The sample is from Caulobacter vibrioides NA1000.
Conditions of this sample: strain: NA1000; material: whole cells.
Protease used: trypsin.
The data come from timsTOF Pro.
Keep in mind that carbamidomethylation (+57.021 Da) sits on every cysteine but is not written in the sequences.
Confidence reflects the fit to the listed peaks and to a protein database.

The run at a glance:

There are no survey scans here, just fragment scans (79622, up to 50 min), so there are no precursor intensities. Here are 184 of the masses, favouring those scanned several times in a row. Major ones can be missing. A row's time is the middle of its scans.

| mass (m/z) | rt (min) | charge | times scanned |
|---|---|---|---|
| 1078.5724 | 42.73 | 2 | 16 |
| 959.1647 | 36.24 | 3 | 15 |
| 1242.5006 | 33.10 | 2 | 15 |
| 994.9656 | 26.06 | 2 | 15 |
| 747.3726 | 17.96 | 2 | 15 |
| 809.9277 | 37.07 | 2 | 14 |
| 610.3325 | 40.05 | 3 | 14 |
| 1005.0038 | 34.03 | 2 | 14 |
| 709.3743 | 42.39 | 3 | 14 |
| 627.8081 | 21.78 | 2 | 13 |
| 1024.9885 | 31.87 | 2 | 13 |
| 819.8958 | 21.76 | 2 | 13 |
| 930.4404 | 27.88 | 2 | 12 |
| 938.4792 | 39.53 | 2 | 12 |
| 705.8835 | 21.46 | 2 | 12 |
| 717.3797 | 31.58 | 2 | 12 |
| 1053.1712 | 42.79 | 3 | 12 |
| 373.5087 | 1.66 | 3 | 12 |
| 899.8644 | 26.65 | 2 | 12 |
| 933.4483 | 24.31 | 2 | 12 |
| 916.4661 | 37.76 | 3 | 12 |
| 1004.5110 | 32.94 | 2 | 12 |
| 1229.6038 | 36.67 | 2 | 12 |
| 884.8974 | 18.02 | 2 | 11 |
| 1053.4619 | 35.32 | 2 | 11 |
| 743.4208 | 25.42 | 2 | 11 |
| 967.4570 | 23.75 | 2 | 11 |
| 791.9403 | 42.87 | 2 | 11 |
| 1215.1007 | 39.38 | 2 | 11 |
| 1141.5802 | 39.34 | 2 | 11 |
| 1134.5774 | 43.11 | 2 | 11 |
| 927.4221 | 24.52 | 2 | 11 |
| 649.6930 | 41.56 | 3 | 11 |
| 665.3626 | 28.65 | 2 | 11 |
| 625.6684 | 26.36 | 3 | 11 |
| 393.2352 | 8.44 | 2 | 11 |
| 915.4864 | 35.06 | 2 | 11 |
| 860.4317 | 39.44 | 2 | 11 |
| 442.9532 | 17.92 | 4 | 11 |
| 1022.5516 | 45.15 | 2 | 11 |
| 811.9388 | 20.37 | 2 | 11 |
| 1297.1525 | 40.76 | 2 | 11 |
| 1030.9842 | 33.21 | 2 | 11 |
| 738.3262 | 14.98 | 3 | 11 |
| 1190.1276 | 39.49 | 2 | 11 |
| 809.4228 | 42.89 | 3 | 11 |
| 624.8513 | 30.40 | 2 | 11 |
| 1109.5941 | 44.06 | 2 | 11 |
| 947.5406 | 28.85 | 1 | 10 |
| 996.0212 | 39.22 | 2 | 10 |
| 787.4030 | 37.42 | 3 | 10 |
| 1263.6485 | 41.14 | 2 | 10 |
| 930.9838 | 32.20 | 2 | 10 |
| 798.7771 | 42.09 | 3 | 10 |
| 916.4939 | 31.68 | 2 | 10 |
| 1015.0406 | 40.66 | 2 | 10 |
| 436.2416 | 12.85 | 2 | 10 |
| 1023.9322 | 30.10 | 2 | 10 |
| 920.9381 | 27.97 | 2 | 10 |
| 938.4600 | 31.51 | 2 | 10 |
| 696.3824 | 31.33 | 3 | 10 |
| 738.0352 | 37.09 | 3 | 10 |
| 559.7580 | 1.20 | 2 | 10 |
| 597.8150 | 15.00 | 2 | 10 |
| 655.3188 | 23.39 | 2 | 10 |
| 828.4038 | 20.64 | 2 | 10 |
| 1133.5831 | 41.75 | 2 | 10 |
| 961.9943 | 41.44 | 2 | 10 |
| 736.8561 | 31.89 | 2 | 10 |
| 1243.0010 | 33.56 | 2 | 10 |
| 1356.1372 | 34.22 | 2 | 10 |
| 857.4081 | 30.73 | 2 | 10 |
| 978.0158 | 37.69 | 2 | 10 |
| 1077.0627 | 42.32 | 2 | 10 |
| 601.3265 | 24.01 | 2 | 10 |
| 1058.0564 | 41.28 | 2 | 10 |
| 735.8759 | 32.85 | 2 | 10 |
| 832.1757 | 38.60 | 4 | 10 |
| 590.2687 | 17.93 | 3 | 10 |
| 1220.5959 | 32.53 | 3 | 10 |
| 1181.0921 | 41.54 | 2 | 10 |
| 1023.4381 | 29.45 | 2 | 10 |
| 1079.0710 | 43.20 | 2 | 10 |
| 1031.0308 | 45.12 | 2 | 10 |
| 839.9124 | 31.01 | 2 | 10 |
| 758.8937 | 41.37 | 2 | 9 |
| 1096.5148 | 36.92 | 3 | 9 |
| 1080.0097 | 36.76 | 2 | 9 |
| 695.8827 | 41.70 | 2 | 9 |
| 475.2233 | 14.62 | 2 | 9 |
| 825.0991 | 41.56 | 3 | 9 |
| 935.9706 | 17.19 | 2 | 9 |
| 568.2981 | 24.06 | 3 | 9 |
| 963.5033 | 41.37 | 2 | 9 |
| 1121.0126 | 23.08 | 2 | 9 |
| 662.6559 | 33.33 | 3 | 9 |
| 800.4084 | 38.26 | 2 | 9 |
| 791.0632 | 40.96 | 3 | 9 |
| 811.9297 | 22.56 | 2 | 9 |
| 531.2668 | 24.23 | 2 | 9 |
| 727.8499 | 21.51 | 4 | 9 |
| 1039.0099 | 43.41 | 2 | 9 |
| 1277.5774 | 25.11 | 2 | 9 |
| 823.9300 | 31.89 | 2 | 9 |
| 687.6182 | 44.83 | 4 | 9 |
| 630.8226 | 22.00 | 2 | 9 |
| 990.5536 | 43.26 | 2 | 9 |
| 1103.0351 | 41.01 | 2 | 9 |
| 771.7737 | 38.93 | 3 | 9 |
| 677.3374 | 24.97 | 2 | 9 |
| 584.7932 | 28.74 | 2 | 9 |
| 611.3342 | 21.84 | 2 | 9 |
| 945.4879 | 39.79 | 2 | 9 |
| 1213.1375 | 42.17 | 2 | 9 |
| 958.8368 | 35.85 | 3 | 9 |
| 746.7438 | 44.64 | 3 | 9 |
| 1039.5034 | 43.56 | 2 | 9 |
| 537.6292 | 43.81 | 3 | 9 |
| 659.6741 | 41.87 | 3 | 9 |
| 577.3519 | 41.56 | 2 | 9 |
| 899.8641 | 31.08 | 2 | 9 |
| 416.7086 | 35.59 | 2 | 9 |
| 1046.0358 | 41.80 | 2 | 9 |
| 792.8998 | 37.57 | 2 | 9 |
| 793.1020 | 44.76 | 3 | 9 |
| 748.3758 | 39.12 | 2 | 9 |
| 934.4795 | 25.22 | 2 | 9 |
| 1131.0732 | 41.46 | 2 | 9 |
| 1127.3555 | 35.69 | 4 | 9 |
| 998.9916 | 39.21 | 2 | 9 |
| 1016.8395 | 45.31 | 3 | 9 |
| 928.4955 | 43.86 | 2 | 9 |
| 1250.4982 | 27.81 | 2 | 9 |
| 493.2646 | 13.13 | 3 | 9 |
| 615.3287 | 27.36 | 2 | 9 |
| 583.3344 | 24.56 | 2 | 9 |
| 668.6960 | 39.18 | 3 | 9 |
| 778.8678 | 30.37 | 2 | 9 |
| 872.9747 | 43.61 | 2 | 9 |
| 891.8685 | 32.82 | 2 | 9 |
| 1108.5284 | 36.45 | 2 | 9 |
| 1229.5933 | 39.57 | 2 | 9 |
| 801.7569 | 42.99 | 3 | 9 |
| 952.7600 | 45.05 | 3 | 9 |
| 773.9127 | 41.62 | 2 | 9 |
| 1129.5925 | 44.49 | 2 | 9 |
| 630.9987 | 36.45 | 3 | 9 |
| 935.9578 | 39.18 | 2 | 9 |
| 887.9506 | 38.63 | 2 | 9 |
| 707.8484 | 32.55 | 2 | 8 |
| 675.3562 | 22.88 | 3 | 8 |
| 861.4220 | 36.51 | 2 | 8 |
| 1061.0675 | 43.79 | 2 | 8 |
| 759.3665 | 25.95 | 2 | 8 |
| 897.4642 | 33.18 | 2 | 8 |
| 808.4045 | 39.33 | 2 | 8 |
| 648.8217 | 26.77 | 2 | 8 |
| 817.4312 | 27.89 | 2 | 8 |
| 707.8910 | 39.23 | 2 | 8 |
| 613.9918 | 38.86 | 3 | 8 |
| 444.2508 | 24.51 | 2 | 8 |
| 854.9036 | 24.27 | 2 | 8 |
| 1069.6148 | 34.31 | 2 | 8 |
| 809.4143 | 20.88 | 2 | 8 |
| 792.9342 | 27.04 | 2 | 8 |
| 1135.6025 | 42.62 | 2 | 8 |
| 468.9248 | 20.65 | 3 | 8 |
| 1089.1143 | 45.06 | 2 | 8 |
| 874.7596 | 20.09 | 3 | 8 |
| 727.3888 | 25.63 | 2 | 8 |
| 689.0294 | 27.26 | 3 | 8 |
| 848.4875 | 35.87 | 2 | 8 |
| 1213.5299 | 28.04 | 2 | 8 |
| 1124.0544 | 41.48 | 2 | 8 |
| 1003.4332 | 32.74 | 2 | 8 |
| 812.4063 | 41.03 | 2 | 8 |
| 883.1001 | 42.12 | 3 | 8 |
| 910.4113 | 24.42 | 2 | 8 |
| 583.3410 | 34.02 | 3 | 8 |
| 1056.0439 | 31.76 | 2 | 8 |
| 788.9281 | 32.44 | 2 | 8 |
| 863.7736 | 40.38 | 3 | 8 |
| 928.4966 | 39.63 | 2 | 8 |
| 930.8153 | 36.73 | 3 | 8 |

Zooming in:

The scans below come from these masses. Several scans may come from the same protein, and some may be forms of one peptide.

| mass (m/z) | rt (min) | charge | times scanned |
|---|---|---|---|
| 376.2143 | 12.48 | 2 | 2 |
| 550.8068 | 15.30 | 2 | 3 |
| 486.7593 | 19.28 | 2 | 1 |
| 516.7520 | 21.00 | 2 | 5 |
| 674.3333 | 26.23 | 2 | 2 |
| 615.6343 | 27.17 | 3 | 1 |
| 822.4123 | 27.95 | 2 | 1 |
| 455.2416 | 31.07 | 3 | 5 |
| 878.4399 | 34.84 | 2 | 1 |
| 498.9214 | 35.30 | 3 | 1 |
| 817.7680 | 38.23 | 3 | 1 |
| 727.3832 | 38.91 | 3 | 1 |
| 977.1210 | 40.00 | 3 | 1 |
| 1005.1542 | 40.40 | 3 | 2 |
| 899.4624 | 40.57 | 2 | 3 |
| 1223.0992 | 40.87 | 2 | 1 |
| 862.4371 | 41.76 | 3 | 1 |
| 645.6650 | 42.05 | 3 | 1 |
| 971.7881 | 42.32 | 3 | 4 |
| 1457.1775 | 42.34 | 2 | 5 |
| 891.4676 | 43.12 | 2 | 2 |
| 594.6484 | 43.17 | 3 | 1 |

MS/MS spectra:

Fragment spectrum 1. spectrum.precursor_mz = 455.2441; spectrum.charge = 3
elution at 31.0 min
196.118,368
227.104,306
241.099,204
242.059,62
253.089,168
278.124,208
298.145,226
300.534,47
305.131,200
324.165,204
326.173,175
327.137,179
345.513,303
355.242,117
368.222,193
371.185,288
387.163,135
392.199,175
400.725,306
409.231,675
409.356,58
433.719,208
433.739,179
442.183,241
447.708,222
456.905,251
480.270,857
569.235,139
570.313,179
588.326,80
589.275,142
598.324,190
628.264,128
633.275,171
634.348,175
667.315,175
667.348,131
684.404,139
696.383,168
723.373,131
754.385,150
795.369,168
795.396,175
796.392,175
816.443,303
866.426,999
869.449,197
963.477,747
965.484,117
Rank 1: TVTVPAEWAPHR (confidence 0.90)
Assigned peaks: y3+ (409.231) | y4+ (480.270) | y6+ (795.396) | y7+ (866.426) | y7++ (433.719) | y8+ (963.477) | y3-NH3+ (392.199) | y6+ isotope (796.392)

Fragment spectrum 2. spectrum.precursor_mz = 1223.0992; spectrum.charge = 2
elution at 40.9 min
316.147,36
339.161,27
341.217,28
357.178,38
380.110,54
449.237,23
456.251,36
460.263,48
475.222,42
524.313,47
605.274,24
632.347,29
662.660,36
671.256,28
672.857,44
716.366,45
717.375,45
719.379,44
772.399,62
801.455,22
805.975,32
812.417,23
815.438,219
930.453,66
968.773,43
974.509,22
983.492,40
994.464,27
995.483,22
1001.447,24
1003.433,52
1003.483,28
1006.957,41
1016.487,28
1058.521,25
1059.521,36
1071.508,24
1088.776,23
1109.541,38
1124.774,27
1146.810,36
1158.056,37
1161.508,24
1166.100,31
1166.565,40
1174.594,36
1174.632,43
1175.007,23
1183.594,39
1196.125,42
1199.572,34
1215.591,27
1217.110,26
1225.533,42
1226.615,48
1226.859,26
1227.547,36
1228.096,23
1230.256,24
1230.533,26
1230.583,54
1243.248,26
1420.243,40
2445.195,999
Rank 1: DLGAVM[Oxidation]LVDAGGIQENEVESLNR (confidence 0.90)
Assigned peaks: y18++ (995.483) | b4+ (357.178) | b5+ (456.251) | b7+ (716.366) | b8+ (815.438) | b9+ (930.453) | b11+ (1058.521) | y9-H2O+ (1071.508) | y10-H2O+ (1199.572) | b4-H2O+ (339.161) | b10-H2O+ (983.492) | precursor+ (2445.195)

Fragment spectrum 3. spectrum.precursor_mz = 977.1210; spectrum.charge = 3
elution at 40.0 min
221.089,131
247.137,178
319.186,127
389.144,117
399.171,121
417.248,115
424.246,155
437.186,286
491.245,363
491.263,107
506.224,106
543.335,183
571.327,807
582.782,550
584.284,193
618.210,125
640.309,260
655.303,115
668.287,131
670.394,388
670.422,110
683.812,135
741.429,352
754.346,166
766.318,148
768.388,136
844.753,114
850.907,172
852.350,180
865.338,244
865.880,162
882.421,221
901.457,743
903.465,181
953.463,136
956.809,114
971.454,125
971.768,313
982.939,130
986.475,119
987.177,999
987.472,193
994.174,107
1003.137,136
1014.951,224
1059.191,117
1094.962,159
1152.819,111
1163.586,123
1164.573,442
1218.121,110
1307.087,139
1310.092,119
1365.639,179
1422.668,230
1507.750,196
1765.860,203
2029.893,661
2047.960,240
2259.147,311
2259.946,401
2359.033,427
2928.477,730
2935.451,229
Rank 1: FVAPGVVACPM[Oxidation]GYGLDDPNADIYGDTAK (confidence 0.90)
Assigned peaks: y5+ (491.245) | y8+ (882.421) | y9+ (953.463) | y11+ (1164.573) | y11++ (582.782) | y14++ (754.346) | y19++ (1014.951) | y20++ (1094.962) | y21+ (2259.946) | y22+ (2359.033) | b6+ (571.327) | b7+ (670.394) | b8+ (741.429) | b9+ (901.457) | b13+ (1365.639) | b14+ (1422.668) | b20+ (2047.960) | b20-H2O+ (2029.893) | precursor-NH3+++ (971.454) | int PGVVAC (584.284)

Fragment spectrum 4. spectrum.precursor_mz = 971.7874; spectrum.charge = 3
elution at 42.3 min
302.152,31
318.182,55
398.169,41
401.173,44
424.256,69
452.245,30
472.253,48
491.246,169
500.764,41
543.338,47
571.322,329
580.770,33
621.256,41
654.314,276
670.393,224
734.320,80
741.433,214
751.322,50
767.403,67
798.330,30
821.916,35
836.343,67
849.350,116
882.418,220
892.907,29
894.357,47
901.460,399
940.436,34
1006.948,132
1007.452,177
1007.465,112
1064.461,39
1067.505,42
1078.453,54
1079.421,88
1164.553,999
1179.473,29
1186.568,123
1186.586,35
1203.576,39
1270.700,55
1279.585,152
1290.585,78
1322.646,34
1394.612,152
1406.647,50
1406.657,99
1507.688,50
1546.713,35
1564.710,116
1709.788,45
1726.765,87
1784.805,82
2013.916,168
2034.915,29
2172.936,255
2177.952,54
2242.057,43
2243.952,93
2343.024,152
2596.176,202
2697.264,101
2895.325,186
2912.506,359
Compared with scan 3, this peptide measures about 16.00 Da lighter. The peaks in common include scan 3's b6+, b7+, b8+, b9+, y5+, y8+ and y11+. Shifted by that mass, divided by the ion's charge: that scan's b14+ to 1406.657, y19++ to 1006.948, y21+ to 2243.952, y22+ to 2343.024.
Rank 1: FVAPGVVACPMGYGLDDPNADIYGDTAK (confidence 0.99)
Assigned peaks: y5+ (491.246) | y6+ (654.314) | y7+ (767.403) | y8+ (882.418) | y10+ (1067.505) | y11+ (1164.553) | y12+ (1279.585) | y13+ (1394.612) | y14+ (1507.688) | y15+ (1564.710) | y17+ (1784.805) | y17++ (892.907) | y19++ (1006.948) | y20+ (2172.936) | y21+ (2243.952) | y22+ (2343.024) | y25+ (2596.176) | b3+ (318.182) | b5+ (472.253) | b6+ (571.322) | b7+ (670.393) | b8+ (741.433) | b9+ (901.460) | b12+ (1186.568) | b14+ (1406.657) | y15-H2O+ (1546.713) | y16-H2O+ (1709.788) | y20-NH3++ (1078.453) | b20-H2O+ (2013.916) | b22-H2O+ (2242.057) | int DPNA (398.169) | int PGVVA (424.256) | y19++ isotope (1007.452)

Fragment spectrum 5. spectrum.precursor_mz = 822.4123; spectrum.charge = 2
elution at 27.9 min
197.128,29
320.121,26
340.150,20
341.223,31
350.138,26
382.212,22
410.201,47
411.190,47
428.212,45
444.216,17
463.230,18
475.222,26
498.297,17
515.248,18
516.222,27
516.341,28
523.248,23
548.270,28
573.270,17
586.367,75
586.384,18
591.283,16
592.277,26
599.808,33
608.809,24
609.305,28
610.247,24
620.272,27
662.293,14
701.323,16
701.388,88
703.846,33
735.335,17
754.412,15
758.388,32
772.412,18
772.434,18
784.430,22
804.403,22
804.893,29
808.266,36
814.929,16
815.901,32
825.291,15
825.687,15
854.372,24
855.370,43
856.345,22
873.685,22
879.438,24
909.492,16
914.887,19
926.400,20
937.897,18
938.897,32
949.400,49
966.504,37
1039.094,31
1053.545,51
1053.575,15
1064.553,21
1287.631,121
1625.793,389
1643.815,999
Rank 1: QLDAYSGHADAAGLVR (confidence 0.99)
Assigned peaks: y6+ (586.367) | y7+ (701.388) | y8+ (772.434) | y9+ (909.492) | y10+ (966.504) | y11+ (1053.545) | y12++ (608.809) | y13+ (1287.631) | y15++ (758.388) | b4+ (428.212) | b5+ (591.283) | b7+ (735.335) | y5-NH3+ (498.297) | y8-H2O+ (754.412) | y12-H2O++ (599.808) | b3-NH3+ (340.150) | b4-H2O+ (410.201) | b4-NH3+ (411.190) | b5-H2O+ (573.270) | b8-H2O+ (854.372) | b8-NH3+ (855.370) | b9-NH3+ (926.400) | b13-H2O++ (620.272) | precursor+ (1643.815) | int DAY (350.138) | y12++ isotope (609.305)

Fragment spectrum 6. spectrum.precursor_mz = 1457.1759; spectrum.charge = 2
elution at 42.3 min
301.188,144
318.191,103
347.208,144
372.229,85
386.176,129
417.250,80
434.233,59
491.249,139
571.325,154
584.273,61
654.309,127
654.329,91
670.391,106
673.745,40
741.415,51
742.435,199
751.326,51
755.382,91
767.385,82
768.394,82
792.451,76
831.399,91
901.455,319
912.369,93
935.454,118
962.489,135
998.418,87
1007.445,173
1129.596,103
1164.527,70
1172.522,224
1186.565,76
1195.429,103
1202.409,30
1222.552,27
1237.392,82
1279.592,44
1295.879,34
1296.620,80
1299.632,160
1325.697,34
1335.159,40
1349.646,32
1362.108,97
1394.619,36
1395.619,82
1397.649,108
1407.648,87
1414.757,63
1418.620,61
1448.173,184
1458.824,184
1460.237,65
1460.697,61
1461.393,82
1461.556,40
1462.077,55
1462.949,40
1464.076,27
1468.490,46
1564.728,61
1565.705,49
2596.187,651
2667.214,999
The same neutral mass as scan 4, at another charge and at about the same time. The peaks in common include scan 4's b12+, y5+, y6+, y7+, y12+, y13+, y15+ and y25+.
Rank 1: FVAPGVVACPMGYGLDDPNADIYGDTAK (confidence 0.90)
Assigned peaks: y5+ (491.249) | y6+ (654.309) | y7+ (767.385) | y12+ (1279.592) | y13+ (1394.619) | y15+ (1564.728) | y25+ (2596.187) | y26+ (2667.214) | b6+ (571.325) | b7+ (670.391) | b8+ (741.415) | b9+ (901.455) | b12+ (1186.565) | b13+ (1349.646) | y3-H2O+ (301.188) | y9-H2O+ (935.454) | y19-NH3++ (998.418) | precursor-H2O++ (1448.173) | y7+ isotope (768.394)

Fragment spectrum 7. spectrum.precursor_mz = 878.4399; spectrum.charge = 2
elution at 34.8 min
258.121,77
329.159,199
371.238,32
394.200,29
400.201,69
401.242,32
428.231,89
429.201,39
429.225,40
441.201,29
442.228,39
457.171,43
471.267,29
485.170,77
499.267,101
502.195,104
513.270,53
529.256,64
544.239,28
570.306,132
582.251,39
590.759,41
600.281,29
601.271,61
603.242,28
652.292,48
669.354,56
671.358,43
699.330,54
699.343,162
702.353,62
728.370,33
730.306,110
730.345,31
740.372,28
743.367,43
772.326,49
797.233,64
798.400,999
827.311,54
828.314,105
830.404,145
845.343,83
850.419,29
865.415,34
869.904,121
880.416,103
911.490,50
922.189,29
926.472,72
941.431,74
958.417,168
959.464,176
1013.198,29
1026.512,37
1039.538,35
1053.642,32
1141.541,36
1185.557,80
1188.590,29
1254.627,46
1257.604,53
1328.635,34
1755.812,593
Rank 1: AWAVAAEVQSGEDAPVR (confidence 0.99)
Assigned peaks: y3+ (371.238) | y7+ (743.367) | y8+ (830.404) | y12+ (1257.604) | y13+ (1328.635) | b2+ (258.121) | b3+ (329.159) | b4+ (428.231) | b5+ (499.267) | b6+ (570.306) | b7+ (699.343) | b8+ (798.400) | b9+ (926.472) | y9-NH3+ (941.431) | a5+ (471.267)
Further peaks fit a co-eluting peptide: WEGELDDIPPEGEAAK, 2+, precursor 878.41. Ions: b4+ (502.195) | b6+ (730.306) | b8+ (958.417) | y10+ (1026.512) | y11+ (1141.541)

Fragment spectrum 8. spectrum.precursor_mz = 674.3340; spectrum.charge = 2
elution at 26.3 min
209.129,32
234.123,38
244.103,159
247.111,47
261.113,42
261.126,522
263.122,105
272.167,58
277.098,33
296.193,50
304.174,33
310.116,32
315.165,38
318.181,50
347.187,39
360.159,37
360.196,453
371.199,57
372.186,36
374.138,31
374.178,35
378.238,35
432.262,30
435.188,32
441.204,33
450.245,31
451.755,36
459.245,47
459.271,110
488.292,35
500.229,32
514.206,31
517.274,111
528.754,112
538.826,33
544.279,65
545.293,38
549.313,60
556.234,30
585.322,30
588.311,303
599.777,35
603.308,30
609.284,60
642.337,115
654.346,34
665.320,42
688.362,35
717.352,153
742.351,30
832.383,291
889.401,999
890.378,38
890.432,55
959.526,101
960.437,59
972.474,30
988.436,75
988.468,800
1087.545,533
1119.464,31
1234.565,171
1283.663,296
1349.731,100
Rank 1: LM[Oxidation]VVGDEAEAAAR (confidence 0.99)
Assigned peaks: y5+ (517.274) | y6+ (588.311) | y7+ (717.352) | y8+ (832.383) | y9+ (889.401) | y10+ (988.468) | y11+ (1087.545) | y11++ (544.279) | y12+ (1234.565) | b2+ (261.126) | b3+ (360.196) | b4+ (459.271) | b9+ (960.437) | y4-NH3+ (371.199) | y12-NH3++ (609.284) | b7-H2O+ (742.351) | precursor-CH4SO++ (642.337) | precursor-H2O++ (665.320) | int M[Oxidation]V (247.111)

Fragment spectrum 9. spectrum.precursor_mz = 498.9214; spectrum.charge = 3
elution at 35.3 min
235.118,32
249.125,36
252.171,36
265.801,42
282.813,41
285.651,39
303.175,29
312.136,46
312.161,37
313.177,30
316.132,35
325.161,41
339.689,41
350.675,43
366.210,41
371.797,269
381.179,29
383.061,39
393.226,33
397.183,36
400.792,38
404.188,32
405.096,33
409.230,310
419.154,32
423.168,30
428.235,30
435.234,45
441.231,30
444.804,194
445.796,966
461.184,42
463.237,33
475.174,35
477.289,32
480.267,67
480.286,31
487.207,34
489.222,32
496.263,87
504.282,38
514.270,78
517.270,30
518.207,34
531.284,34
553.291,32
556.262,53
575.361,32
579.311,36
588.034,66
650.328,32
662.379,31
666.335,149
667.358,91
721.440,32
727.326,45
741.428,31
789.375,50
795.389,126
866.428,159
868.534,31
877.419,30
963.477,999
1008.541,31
Relative to scan 1, the neutral mass is about 131.03 Da heavier. Recurring here: scan 1's y3+, y4+, y6+, y7+ and y8+.
Rank 1: MTVTVPAEWAPHR (confidence 0.99)
Assigned peaks: y3+ (409.230) | y4+ (480.267) | y6+ (795.389) | y7+ (866.428) | y8+ (963.477) | y4-NH3+ (463.237) | y5-NH3++ (325.161) | b5-H2O+ (514.270)

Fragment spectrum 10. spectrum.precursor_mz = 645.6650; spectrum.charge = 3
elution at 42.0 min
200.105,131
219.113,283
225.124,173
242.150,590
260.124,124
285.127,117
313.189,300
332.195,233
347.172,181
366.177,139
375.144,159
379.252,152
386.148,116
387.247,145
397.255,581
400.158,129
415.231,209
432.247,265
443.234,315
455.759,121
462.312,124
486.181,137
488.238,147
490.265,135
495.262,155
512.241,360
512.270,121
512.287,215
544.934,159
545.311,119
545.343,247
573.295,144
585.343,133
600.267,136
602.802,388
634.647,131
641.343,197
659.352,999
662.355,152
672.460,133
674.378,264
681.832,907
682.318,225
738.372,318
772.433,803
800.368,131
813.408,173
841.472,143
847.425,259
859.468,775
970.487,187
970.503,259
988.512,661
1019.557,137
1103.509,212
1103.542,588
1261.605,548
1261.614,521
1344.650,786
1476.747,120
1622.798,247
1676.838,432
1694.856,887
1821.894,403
Rank 1: LQAFLTGTDESLFDHLK (confidence 0.99)
Assigned peaks: y3+ (397.255) | y4+ (512.287) | y5+ (659.352) | y6+ (772.433) | y7+ (859.468) | y8+ (988.512) | y9+ (1103.542) | y10++ (602.802) | y11+ (1261.605) | y12++ (681.832) | y13++ (738.372) | y14+ (1622.798) | y15++ (847.425) | y16+ (1821.894) | b2+ (242.150) | b3+ (313.189) | b6+ (674.378) | y4-NH3+ (495.262) | y5-H2O+ (641.343) | y8-H2O+ (970.503) | y12-H2O+ (1344.650) | y15-NH3+ (1676.838) | b2-NH3+ (225.124) | b4-NH3+ (443.234) | int QA (200.105) | int AF (219.113) | int TGT (260.124) | int AFL (332.195) | int QAF (347.172) | int DHL (366.177) | int FDH (400.158)

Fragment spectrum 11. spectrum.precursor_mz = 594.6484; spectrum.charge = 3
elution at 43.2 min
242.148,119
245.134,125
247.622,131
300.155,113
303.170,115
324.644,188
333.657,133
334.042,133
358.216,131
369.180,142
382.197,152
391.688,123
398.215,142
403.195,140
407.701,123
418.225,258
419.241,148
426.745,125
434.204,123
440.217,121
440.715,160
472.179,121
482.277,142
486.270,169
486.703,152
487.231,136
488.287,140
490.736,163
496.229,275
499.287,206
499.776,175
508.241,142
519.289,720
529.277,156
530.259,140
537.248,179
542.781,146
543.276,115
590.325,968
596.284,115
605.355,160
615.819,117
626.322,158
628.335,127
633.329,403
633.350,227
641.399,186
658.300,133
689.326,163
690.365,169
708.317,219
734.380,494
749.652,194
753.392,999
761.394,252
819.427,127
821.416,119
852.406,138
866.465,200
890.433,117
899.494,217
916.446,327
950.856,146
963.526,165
Rank 1: LMLAGFEGPIYATAATR (confidence 0.99)
Assigned peaks: y5+ (519.289) | y6+ (590.325) | y7+ (753.392) | y8+ (866.465) | y9+ (963.526) | b2+ (245.134) | b3+ (358.216) | b5+ (486.270) | b6+ (633.350) | b9+ (916.446) | int LAG (242.148)

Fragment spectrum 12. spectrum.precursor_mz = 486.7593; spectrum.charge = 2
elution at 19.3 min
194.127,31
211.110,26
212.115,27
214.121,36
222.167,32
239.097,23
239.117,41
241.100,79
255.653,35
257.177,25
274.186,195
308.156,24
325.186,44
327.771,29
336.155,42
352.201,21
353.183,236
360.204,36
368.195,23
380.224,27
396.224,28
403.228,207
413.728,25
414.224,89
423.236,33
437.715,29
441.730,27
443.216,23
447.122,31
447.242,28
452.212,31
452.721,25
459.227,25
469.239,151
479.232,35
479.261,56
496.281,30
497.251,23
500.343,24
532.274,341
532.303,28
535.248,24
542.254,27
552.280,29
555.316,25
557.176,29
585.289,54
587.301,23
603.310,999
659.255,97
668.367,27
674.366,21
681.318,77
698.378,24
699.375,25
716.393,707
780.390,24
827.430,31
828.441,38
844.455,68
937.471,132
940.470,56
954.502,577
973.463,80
Rank 1: QQLAEEVR (confidence 0.99)
Assigned peaks: y2+ (274.186) | y3+ (403.228) | y4+ (532.274) | y5+ (603.310) | y6+ (716.393) | y7+ (844.455) | y5-H2O+ (585.289) | y6-H2O+ (698.378) | y6-NH3+ (699.375) | y7-NH3+ (827.430) | y7-H2O++ (413.728) | y7-NH3++ (414.224) | b2-H2O+ (239.117) | b3-H2O+ (352.201) | b3-NH3+ (353.183) | b4-H2O+ (423.236) | b5-H2O+ (552.280) | b6-H2O+ (681.318) | b7-H2O+ (780.390) | int LAEE (443.216)

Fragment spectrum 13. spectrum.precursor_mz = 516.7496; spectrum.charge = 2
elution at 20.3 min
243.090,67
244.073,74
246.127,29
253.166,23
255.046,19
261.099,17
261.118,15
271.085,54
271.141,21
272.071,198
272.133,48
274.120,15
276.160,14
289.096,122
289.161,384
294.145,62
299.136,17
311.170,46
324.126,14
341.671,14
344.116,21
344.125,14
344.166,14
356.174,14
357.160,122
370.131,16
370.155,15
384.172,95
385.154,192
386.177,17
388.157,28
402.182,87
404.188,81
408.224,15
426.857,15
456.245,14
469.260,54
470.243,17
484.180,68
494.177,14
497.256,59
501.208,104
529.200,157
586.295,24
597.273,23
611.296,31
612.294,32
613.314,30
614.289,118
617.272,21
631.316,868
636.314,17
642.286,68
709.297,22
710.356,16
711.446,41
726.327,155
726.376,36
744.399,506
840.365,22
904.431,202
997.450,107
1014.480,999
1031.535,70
Rank 1: QCLLNDNR (confidence 0.99)
Assigned peaks: y2+ (289.161) | y3+ (404.188) | y5+ (631.316) | y6+ (744.399) | y7+ (904.431) | b2+ (289.096) | b3+ (402.182) | y2-NH3+ (272.133) | y3-H2O+ (386.177) | y4-NH3+ (501.208) | y5-NH3+ (614.289) | b2-H2O+ (271.085) | b2-NH3+ (272.071) | b3-H2O+ (384.172) | b3-NH3+ (385.154) | b4-H2O+ (497.256) | b5-H2O+ (611.296) | b6-H2O+ (726.327) | b7-H2O+ (840.365) | a2+ (261.099) | int CL-CO (246.127) | int CL (274.120) | int LLND (456.245)

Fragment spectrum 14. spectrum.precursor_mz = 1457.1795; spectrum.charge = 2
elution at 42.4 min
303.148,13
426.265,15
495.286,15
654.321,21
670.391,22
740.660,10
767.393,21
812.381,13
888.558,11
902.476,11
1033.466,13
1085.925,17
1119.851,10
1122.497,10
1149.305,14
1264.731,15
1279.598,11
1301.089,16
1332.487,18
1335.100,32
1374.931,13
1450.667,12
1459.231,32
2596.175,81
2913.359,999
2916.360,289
Same neutral mass as scan 4, at another charge and at about the same time. Recurring here: scan 4's b7+, y6+, y7+, y12+ and y25+.
Rank 1: FVAPGVVACPMGYGLDDPNADIYGDTAK (confidence 0.60)
Assigned peaks: y6+ (654.321) | y7+ (767.393) | y12+ (1279.598) | y21++ (1122.497) | y25+ (2596.175) | b7+ (670.391) | precursor+ (2913.359)

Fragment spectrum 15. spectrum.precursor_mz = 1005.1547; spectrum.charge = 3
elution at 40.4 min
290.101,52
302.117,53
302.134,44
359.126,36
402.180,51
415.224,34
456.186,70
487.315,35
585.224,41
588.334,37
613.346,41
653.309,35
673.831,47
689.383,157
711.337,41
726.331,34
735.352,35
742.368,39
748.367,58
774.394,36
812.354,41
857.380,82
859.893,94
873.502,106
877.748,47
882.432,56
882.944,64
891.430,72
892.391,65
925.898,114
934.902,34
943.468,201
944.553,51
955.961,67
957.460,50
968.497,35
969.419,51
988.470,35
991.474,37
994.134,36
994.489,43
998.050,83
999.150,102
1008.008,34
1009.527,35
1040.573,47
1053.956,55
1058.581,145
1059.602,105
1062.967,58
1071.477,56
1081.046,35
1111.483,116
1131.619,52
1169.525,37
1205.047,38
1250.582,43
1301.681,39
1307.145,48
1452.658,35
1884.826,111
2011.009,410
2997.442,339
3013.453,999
Rank 1: QCLLNDNRNPGWDEATANAALTEALGAK (confidence 0.90)
Assigned peaks: y6+ (588.334) | y7+ (689.383) | y9+ (873.502) | y11+ (1058.581) | y19++ (943.468) | b3+ (402.180) | b15++ (892.391) | b16+ (1884.826) | y11-H2O+ (1040.573) | y20-H2O++ (991.474) | b9-NH3+ (1111.483) | b22-NH3++ (1205.047) | precursor-H2O+++ (999.150) | precursor+ (3013.453) | int EAT (302.134) | int PGWD (456.186)

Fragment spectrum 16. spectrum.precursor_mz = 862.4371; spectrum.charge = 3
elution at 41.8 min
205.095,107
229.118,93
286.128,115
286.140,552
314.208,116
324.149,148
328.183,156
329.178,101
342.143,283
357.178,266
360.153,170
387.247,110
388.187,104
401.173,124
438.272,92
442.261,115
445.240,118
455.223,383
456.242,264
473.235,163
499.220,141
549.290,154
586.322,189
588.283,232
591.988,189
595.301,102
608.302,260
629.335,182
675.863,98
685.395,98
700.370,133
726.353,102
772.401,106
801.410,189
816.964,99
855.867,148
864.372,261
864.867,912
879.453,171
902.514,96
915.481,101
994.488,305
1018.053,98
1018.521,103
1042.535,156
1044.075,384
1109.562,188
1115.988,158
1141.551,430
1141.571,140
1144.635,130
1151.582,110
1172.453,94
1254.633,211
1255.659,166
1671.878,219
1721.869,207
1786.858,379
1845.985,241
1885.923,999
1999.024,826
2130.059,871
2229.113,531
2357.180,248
Rank 1: DLGAVMLVDAGGIQENEVESLNRR (confidence 0.90)
Assigned peaks: y13++ (772.401) | y16+ (1786.858) | y17+ (1885.923) | y18+ (1999.024) | y19+ (2130.059) | y20+ (2229.113) | y22+ (2357.180) | b2+ (229.118) | b3+ (286.140) | b4+ (357.178) | b5+ (456.242) | b7+ (700.370) | b11+ (1042.535) | y21-H2O++ (1141.571)

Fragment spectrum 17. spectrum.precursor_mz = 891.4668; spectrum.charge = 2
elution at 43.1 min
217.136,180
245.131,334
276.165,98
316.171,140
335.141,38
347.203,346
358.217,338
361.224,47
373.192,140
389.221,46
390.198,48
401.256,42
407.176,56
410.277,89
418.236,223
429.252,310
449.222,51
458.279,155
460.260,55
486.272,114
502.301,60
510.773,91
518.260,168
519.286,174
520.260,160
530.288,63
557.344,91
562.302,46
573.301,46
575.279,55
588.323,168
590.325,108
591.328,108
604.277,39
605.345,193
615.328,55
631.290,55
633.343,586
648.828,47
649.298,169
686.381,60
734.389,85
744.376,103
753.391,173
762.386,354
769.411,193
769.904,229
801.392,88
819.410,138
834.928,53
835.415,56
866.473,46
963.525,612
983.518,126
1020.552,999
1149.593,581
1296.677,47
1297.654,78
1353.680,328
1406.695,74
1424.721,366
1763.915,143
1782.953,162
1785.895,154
Same neutral mass as scan 11, in a different charge state and at about the same time. Shared peaks include that scan's b3+, b5+, b6+, y5+, y6+, y7+, y8+ and y9+.
Rank 1: LMLAGFEGPIYATAATR (confidence 0.99)
Assigned peaks: y2+ (276.165) | y3+ (347.203) | y4+ (418.236) | y5+ (519.286) | y6+ (590.325) | y7+ (753.391) | y8+ (866.473) | y9+ (963.525) | y10+ (1020.552) | y10++ (510.773) | y11+ (1149.593) | y12+ (1296.677) | y12++ (648.828) | y13+ (1353.680) | y14+ (1424.721) | y15++ (769.411) | y16++ (834.928) | b2+ (245.131) | b3+ (358.217) | b4+ (429.252) | b5+ (486.272) | b6+ (633.343) | b7+ (762.386) | b8+ (819.410) | y6-NH3+ (573.301) | y14-H2O+ (1406.695) | b6-H2O+ (615.328) | b7-H2O+ (744.376) | b8-H2O+ (801.392) | a2+ (217.136) | a4+ (401.256) | a5+ (458.279) | a6+ (605.345) | a7+ (734.389) | int MLA (316.171) | int MLAG (373.192) | int LAGF (389.221)

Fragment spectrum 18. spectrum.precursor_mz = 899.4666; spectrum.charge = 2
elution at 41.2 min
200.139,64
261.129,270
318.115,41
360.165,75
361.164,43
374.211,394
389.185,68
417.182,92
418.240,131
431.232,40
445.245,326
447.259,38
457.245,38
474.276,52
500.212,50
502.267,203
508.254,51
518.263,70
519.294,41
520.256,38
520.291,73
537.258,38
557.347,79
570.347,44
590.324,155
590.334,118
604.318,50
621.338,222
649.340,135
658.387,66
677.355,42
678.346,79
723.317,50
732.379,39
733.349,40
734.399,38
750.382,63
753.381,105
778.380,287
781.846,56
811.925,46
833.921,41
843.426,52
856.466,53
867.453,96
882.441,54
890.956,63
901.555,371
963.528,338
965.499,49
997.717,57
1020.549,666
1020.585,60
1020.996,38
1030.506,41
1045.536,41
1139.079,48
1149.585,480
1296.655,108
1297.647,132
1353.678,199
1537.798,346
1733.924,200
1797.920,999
Compared with scan 11, the neutral mass is about 16.00 Da heavier. Shared peaks include scan 11's y5+, y6+, y7+ and y9+. Moved by the same mass: that scan's b2+ to 261.129, b3+ to 374.211, b5+ to 502.267, b6+ to 649.340.
Rank 1: LM[Oxidation]LAGFEGPIYATAATR (confidence 0.99)
Assigned peaks: y4+ (418.240) | y5+ (519.294) | y6+ (590.324) | y7+ (753.381) | y9+ (963.528) | y10+ (1020.549) | y11+ (1149.585) | y12+ (1296.655) | y13+ (1353.678) | y15+ (1537.798) | b2+ (261.129) | b3+ (374.211) | b4+ (445.245) | b5+ (502.267) | b6+ (649.340) | b7+ (778.380) | b10+ (1045.536) | y16-H2O++ (833.921) | a5+ (474.276) | a6+ (621.338) | a7+ (750.382) | precursor-NH3++ (890.956) | precursor+ (1797.920) | int M[Oxidation]LAG (389.185) | y12+ isotope (1297.647)

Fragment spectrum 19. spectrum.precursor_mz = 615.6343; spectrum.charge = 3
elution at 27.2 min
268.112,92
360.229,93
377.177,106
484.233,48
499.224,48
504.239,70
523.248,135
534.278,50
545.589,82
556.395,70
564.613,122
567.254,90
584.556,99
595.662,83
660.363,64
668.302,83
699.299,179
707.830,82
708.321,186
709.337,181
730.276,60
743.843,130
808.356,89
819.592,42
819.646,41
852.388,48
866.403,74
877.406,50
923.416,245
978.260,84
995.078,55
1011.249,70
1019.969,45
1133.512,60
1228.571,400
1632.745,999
Rank 1: LVFAGEPAHAANANGYDK (confidence 0.90)
Assigned peaks: y8+ (852.388) | y9+ (923.416) | y12+ (1228.571) | y14++ (707.830) | y16+ (1632.745) | y17++ (866.403) | b3+ (360.229) | y14-NH3++ (699.299) | y16-NH3++ (808.356)

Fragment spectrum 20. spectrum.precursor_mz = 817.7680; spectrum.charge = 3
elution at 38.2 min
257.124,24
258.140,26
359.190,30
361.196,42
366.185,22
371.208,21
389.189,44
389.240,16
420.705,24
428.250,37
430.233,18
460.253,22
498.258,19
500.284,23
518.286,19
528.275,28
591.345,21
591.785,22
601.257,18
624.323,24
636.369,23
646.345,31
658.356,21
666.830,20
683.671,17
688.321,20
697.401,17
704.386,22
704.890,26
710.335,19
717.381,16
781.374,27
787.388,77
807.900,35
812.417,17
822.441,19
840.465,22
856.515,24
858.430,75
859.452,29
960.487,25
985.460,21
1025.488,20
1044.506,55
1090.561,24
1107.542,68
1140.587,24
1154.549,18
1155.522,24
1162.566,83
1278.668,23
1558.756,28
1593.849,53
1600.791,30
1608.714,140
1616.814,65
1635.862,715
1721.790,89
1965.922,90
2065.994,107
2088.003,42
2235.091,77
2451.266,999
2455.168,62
Rank 1: DRLPITGSVFLAHGEPDATEGLR (confidence 0.60)
Assigned peaks: y6+ (646.345) | y8+ (858.430) | y10+ (1044.506) | y21++ (1090.561) | b8+ (840.465) | b13++ (704.386) | b15+ (1593.849) | b8-H2O+ (822.441) | b11-H2O++ (591.345) | precursor+ (2451.266) | b13++ isotope (704.890)
Further peaks fit a co-eluting peptide: GQATGLFSQAMIAPDK, 2+, precursor 817.91. Ions: b3+ (257.124) | y3+ (359.190) | b6+ (528.275) | y9+ (960.487) | y10+ (1107.542)

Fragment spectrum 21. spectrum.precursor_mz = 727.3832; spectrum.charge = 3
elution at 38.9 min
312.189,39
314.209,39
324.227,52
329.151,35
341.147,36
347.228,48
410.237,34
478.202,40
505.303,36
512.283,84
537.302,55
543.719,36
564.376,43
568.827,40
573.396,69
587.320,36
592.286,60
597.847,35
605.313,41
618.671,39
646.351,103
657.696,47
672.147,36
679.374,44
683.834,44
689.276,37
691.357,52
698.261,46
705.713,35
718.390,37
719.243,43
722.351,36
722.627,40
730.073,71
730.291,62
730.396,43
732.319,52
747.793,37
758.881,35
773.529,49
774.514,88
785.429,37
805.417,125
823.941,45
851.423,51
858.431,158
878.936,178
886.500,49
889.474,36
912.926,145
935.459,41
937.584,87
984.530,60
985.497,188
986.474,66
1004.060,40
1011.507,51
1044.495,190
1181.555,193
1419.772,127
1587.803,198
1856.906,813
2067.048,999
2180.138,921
Rank 1: LPITGSVFLAHGEPDATEGLR (confidence 0.90)
Assigned peaks: y6+ (646.351) | y8+ (858.431) | y10+ (1044.495) | y11+ (1181.555) | y18+ (1856.906) | y19++ (985.497) | y20+ (2067.048) | b3+ (324.227) | b11++ (568.827) | b14+ (1419.772) | b16-H2O+ (1587.803) | precursor+ (2180.138) | int PIT (312.189)

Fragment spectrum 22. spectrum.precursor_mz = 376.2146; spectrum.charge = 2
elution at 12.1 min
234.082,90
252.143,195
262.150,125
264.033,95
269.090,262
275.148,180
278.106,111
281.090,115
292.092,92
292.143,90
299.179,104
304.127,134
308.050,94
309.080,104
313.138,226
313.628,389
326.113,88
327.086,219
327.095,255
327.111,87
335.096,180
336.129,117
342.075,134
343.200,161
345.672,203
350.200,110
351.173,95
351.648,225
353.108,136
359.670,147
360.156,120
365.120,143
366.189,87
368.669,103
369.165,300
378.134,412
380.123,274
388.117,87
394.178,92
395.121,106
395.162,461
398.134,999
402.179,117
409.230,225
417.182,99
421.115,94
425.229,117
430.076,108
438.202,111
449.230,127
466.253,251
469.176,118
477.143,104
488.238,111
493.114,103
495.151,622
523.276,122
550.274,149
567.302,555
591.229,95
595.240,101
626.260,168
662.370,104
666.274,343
Rank 1: ALTGPHR (confidence 0.90)
Assigned peaks: y3+ (409.230) | y4+ (466.253) | y5+ (567.302) | b4+ (343.200) | y4-NH3+ (449.230) | y5-NH3+ (550.274) | y5-H2O++ (275.148) | y6-H2O+ (662.370)

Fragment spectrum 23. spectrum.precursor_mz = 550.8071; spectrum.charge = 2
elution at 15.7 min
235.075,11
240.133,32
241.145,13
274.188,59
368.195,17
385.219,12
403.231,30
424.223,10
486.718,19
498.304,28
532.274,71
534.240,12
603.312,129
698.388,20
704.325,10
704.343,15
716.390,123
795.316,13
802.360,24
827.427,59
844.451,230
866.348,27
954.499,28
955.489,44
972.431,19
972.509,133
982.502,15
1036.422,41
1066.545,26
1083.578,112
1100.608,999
Compared with scan 12, this peptide measures about 128.10 Da heavier. The peaks in common include that scan's y2+, y3+, y4+, y5+, y6+ and y7+.
Rank 1: KQQLAEEVR (confidence 0.99)
Assigned peaks: y2+ (274.188) | y3+ (403.231) | y4+ (532.274) | y5+ (603.312) | y6+ (716.390) | y7+ (844.451) | y8+ (972.509) | b3+ (385.219) | b4+ (498.304) | b6+ (698.388) | b7+ (827.427) | y8-H2O+ (954.499) | y8-NH3+ (955.489) | b2-NH3+ (240.133) | b3-NH3+ (368.195) | b4-NH3++ (241.145) | precursor+ (1100.608)

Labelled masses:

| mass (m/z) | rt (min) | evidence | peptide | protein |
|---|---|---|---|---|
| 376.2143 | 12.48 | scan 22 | ALTGPHR | recF |
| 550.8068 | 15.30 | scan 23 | KQQLAEEVR | Metallo-beta-lactamase protein (A0A0H3C7Z2) |
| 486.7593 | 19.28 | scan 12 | QQLAEEVR | Metallo-beta-lactamase protein (A0A0H3C7Z2) |
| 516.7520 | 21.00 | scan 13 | QCLLNDNR | Porphyromonas-type peptidyl-arginine deiminase (A0A0H3C5E1) |
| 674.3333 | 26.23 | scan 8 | LM[Oxidation]VVGDEAEAAAR | Porphyromonas-type peptidyl-arginine deiminase (A0A0H3C5E1) |
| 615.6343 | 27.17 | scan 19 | LVFAGEPAHAANANGYDK | recF |
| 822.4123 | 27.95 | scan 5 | QLDAYSGHADAAGLVR | Metallo-beta-lactamase protein (A0A0H3C7Z2) |
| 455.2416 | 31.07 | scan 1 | TVTVPAEWAPHR | Porphyromonas-type peptidyl-arginine deiminase (A0A0H3C5E1) |
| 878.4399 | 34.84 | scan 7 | AWAVAAEVQSGEDAPVR | recF |
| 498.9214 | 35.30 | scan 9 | MTVTVPAEWAPHR | Porphyromonas-type peptidyl-arginine deiminase (A0A0H3C5E1) |
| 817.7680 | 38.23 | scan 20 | DRLPITGSVFLAHGEPDATEGLR (uncertain) | Metallo-beta-lactamase protein (A0A0H3C7Z2), if the peptide is right |
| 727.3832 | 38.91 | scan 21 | LPITGSVFLAHGEPDATEGLR | Metallo-beta-lactamase protein (A0A0H3C7Z2) |
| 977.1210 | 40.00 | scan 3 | FVAPGVVACPM[Oxidation]GYGLDDPNADIYGDTAK | Porphyromonas-type peptidyl-arginine deiminase (A0A0H3C5E1) |
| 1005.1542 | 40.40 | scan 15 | QCLLNDNRNPGWDEATANAALTEALGAK | Porphyromonas-type peptidyl-arginine deiminase (A0A0H3C5E1) |
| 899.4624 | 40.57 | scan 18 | LM[Oxidation]LAGFEGPIYATAATR | Metallo-beta-lactamase protein (A0A0H3C7Z2) |
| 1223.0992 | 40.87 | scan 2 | DLGAVM[Oxidation]LVDAGGIQENEVESLNR | Metallo-beta-lactamase protein (A0A0H3C7Z2) |
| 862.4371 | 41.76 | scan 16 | DLGAVMLVDAGGIQENEVESLNRR | Metallo-beta-lactamase protein (A0A0H3C7Z2) |
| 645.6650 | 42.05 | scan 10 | LQAFLTGTDESLFDHLK | recF |
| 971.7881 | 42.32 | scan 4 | FVAPGVVACPMGYGLDDPNADIYGDTAK | Porphyromonas-type peptidyl-arginine deiminase (A0A0H3C5E1) |
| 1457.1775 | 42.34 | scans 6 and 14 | FVAPGVVACPMGYGLDDPNADIYGDTAK | Porphyromonas-type peptidyl-arginine deiminase (A0A0H3C5E1) |
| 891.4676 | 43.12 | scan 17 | LMLAGFEGPIYATAATR | Metallo-beta-lactamase protein (A0A0H3C7Z2) |
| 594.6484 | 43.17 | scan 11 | LMLAGFEGPIYATAATR | Metallo-beta-lactamase protein (A0A0H3C7Z2) |

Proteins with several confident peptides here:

- Scans 1, 3, 4, 6, 8, 9, 13 and 15: 6 peptides of Porphyromonas-type peptidyl-arginine deiminase (CCNA_00211, A0A0H3C5E1). These scans cover residues 1-13, 54-66, 159-186 and 210-237 of its 335 residues. Scan 14 may belong here too.
- Scans 2, 5, 11, 12, 16, 17, 18, 21 and 23: 7 peptides of Metallo-beta-lactamase protein (CCNA_00854, A0A0H3C7Z2). These scans cover residues 75-115, 230-238, 400-415 and 421-441 of its 530 residues. Scan 20 may belong here too.
- Scans 7, 10, 19 and 22: 4 peptides of DNA replication and repair protein RecF (recF, B8GXP9). These scans cover residues 75-91, 149-166, 272-278 and 352-368 of its 387 residues.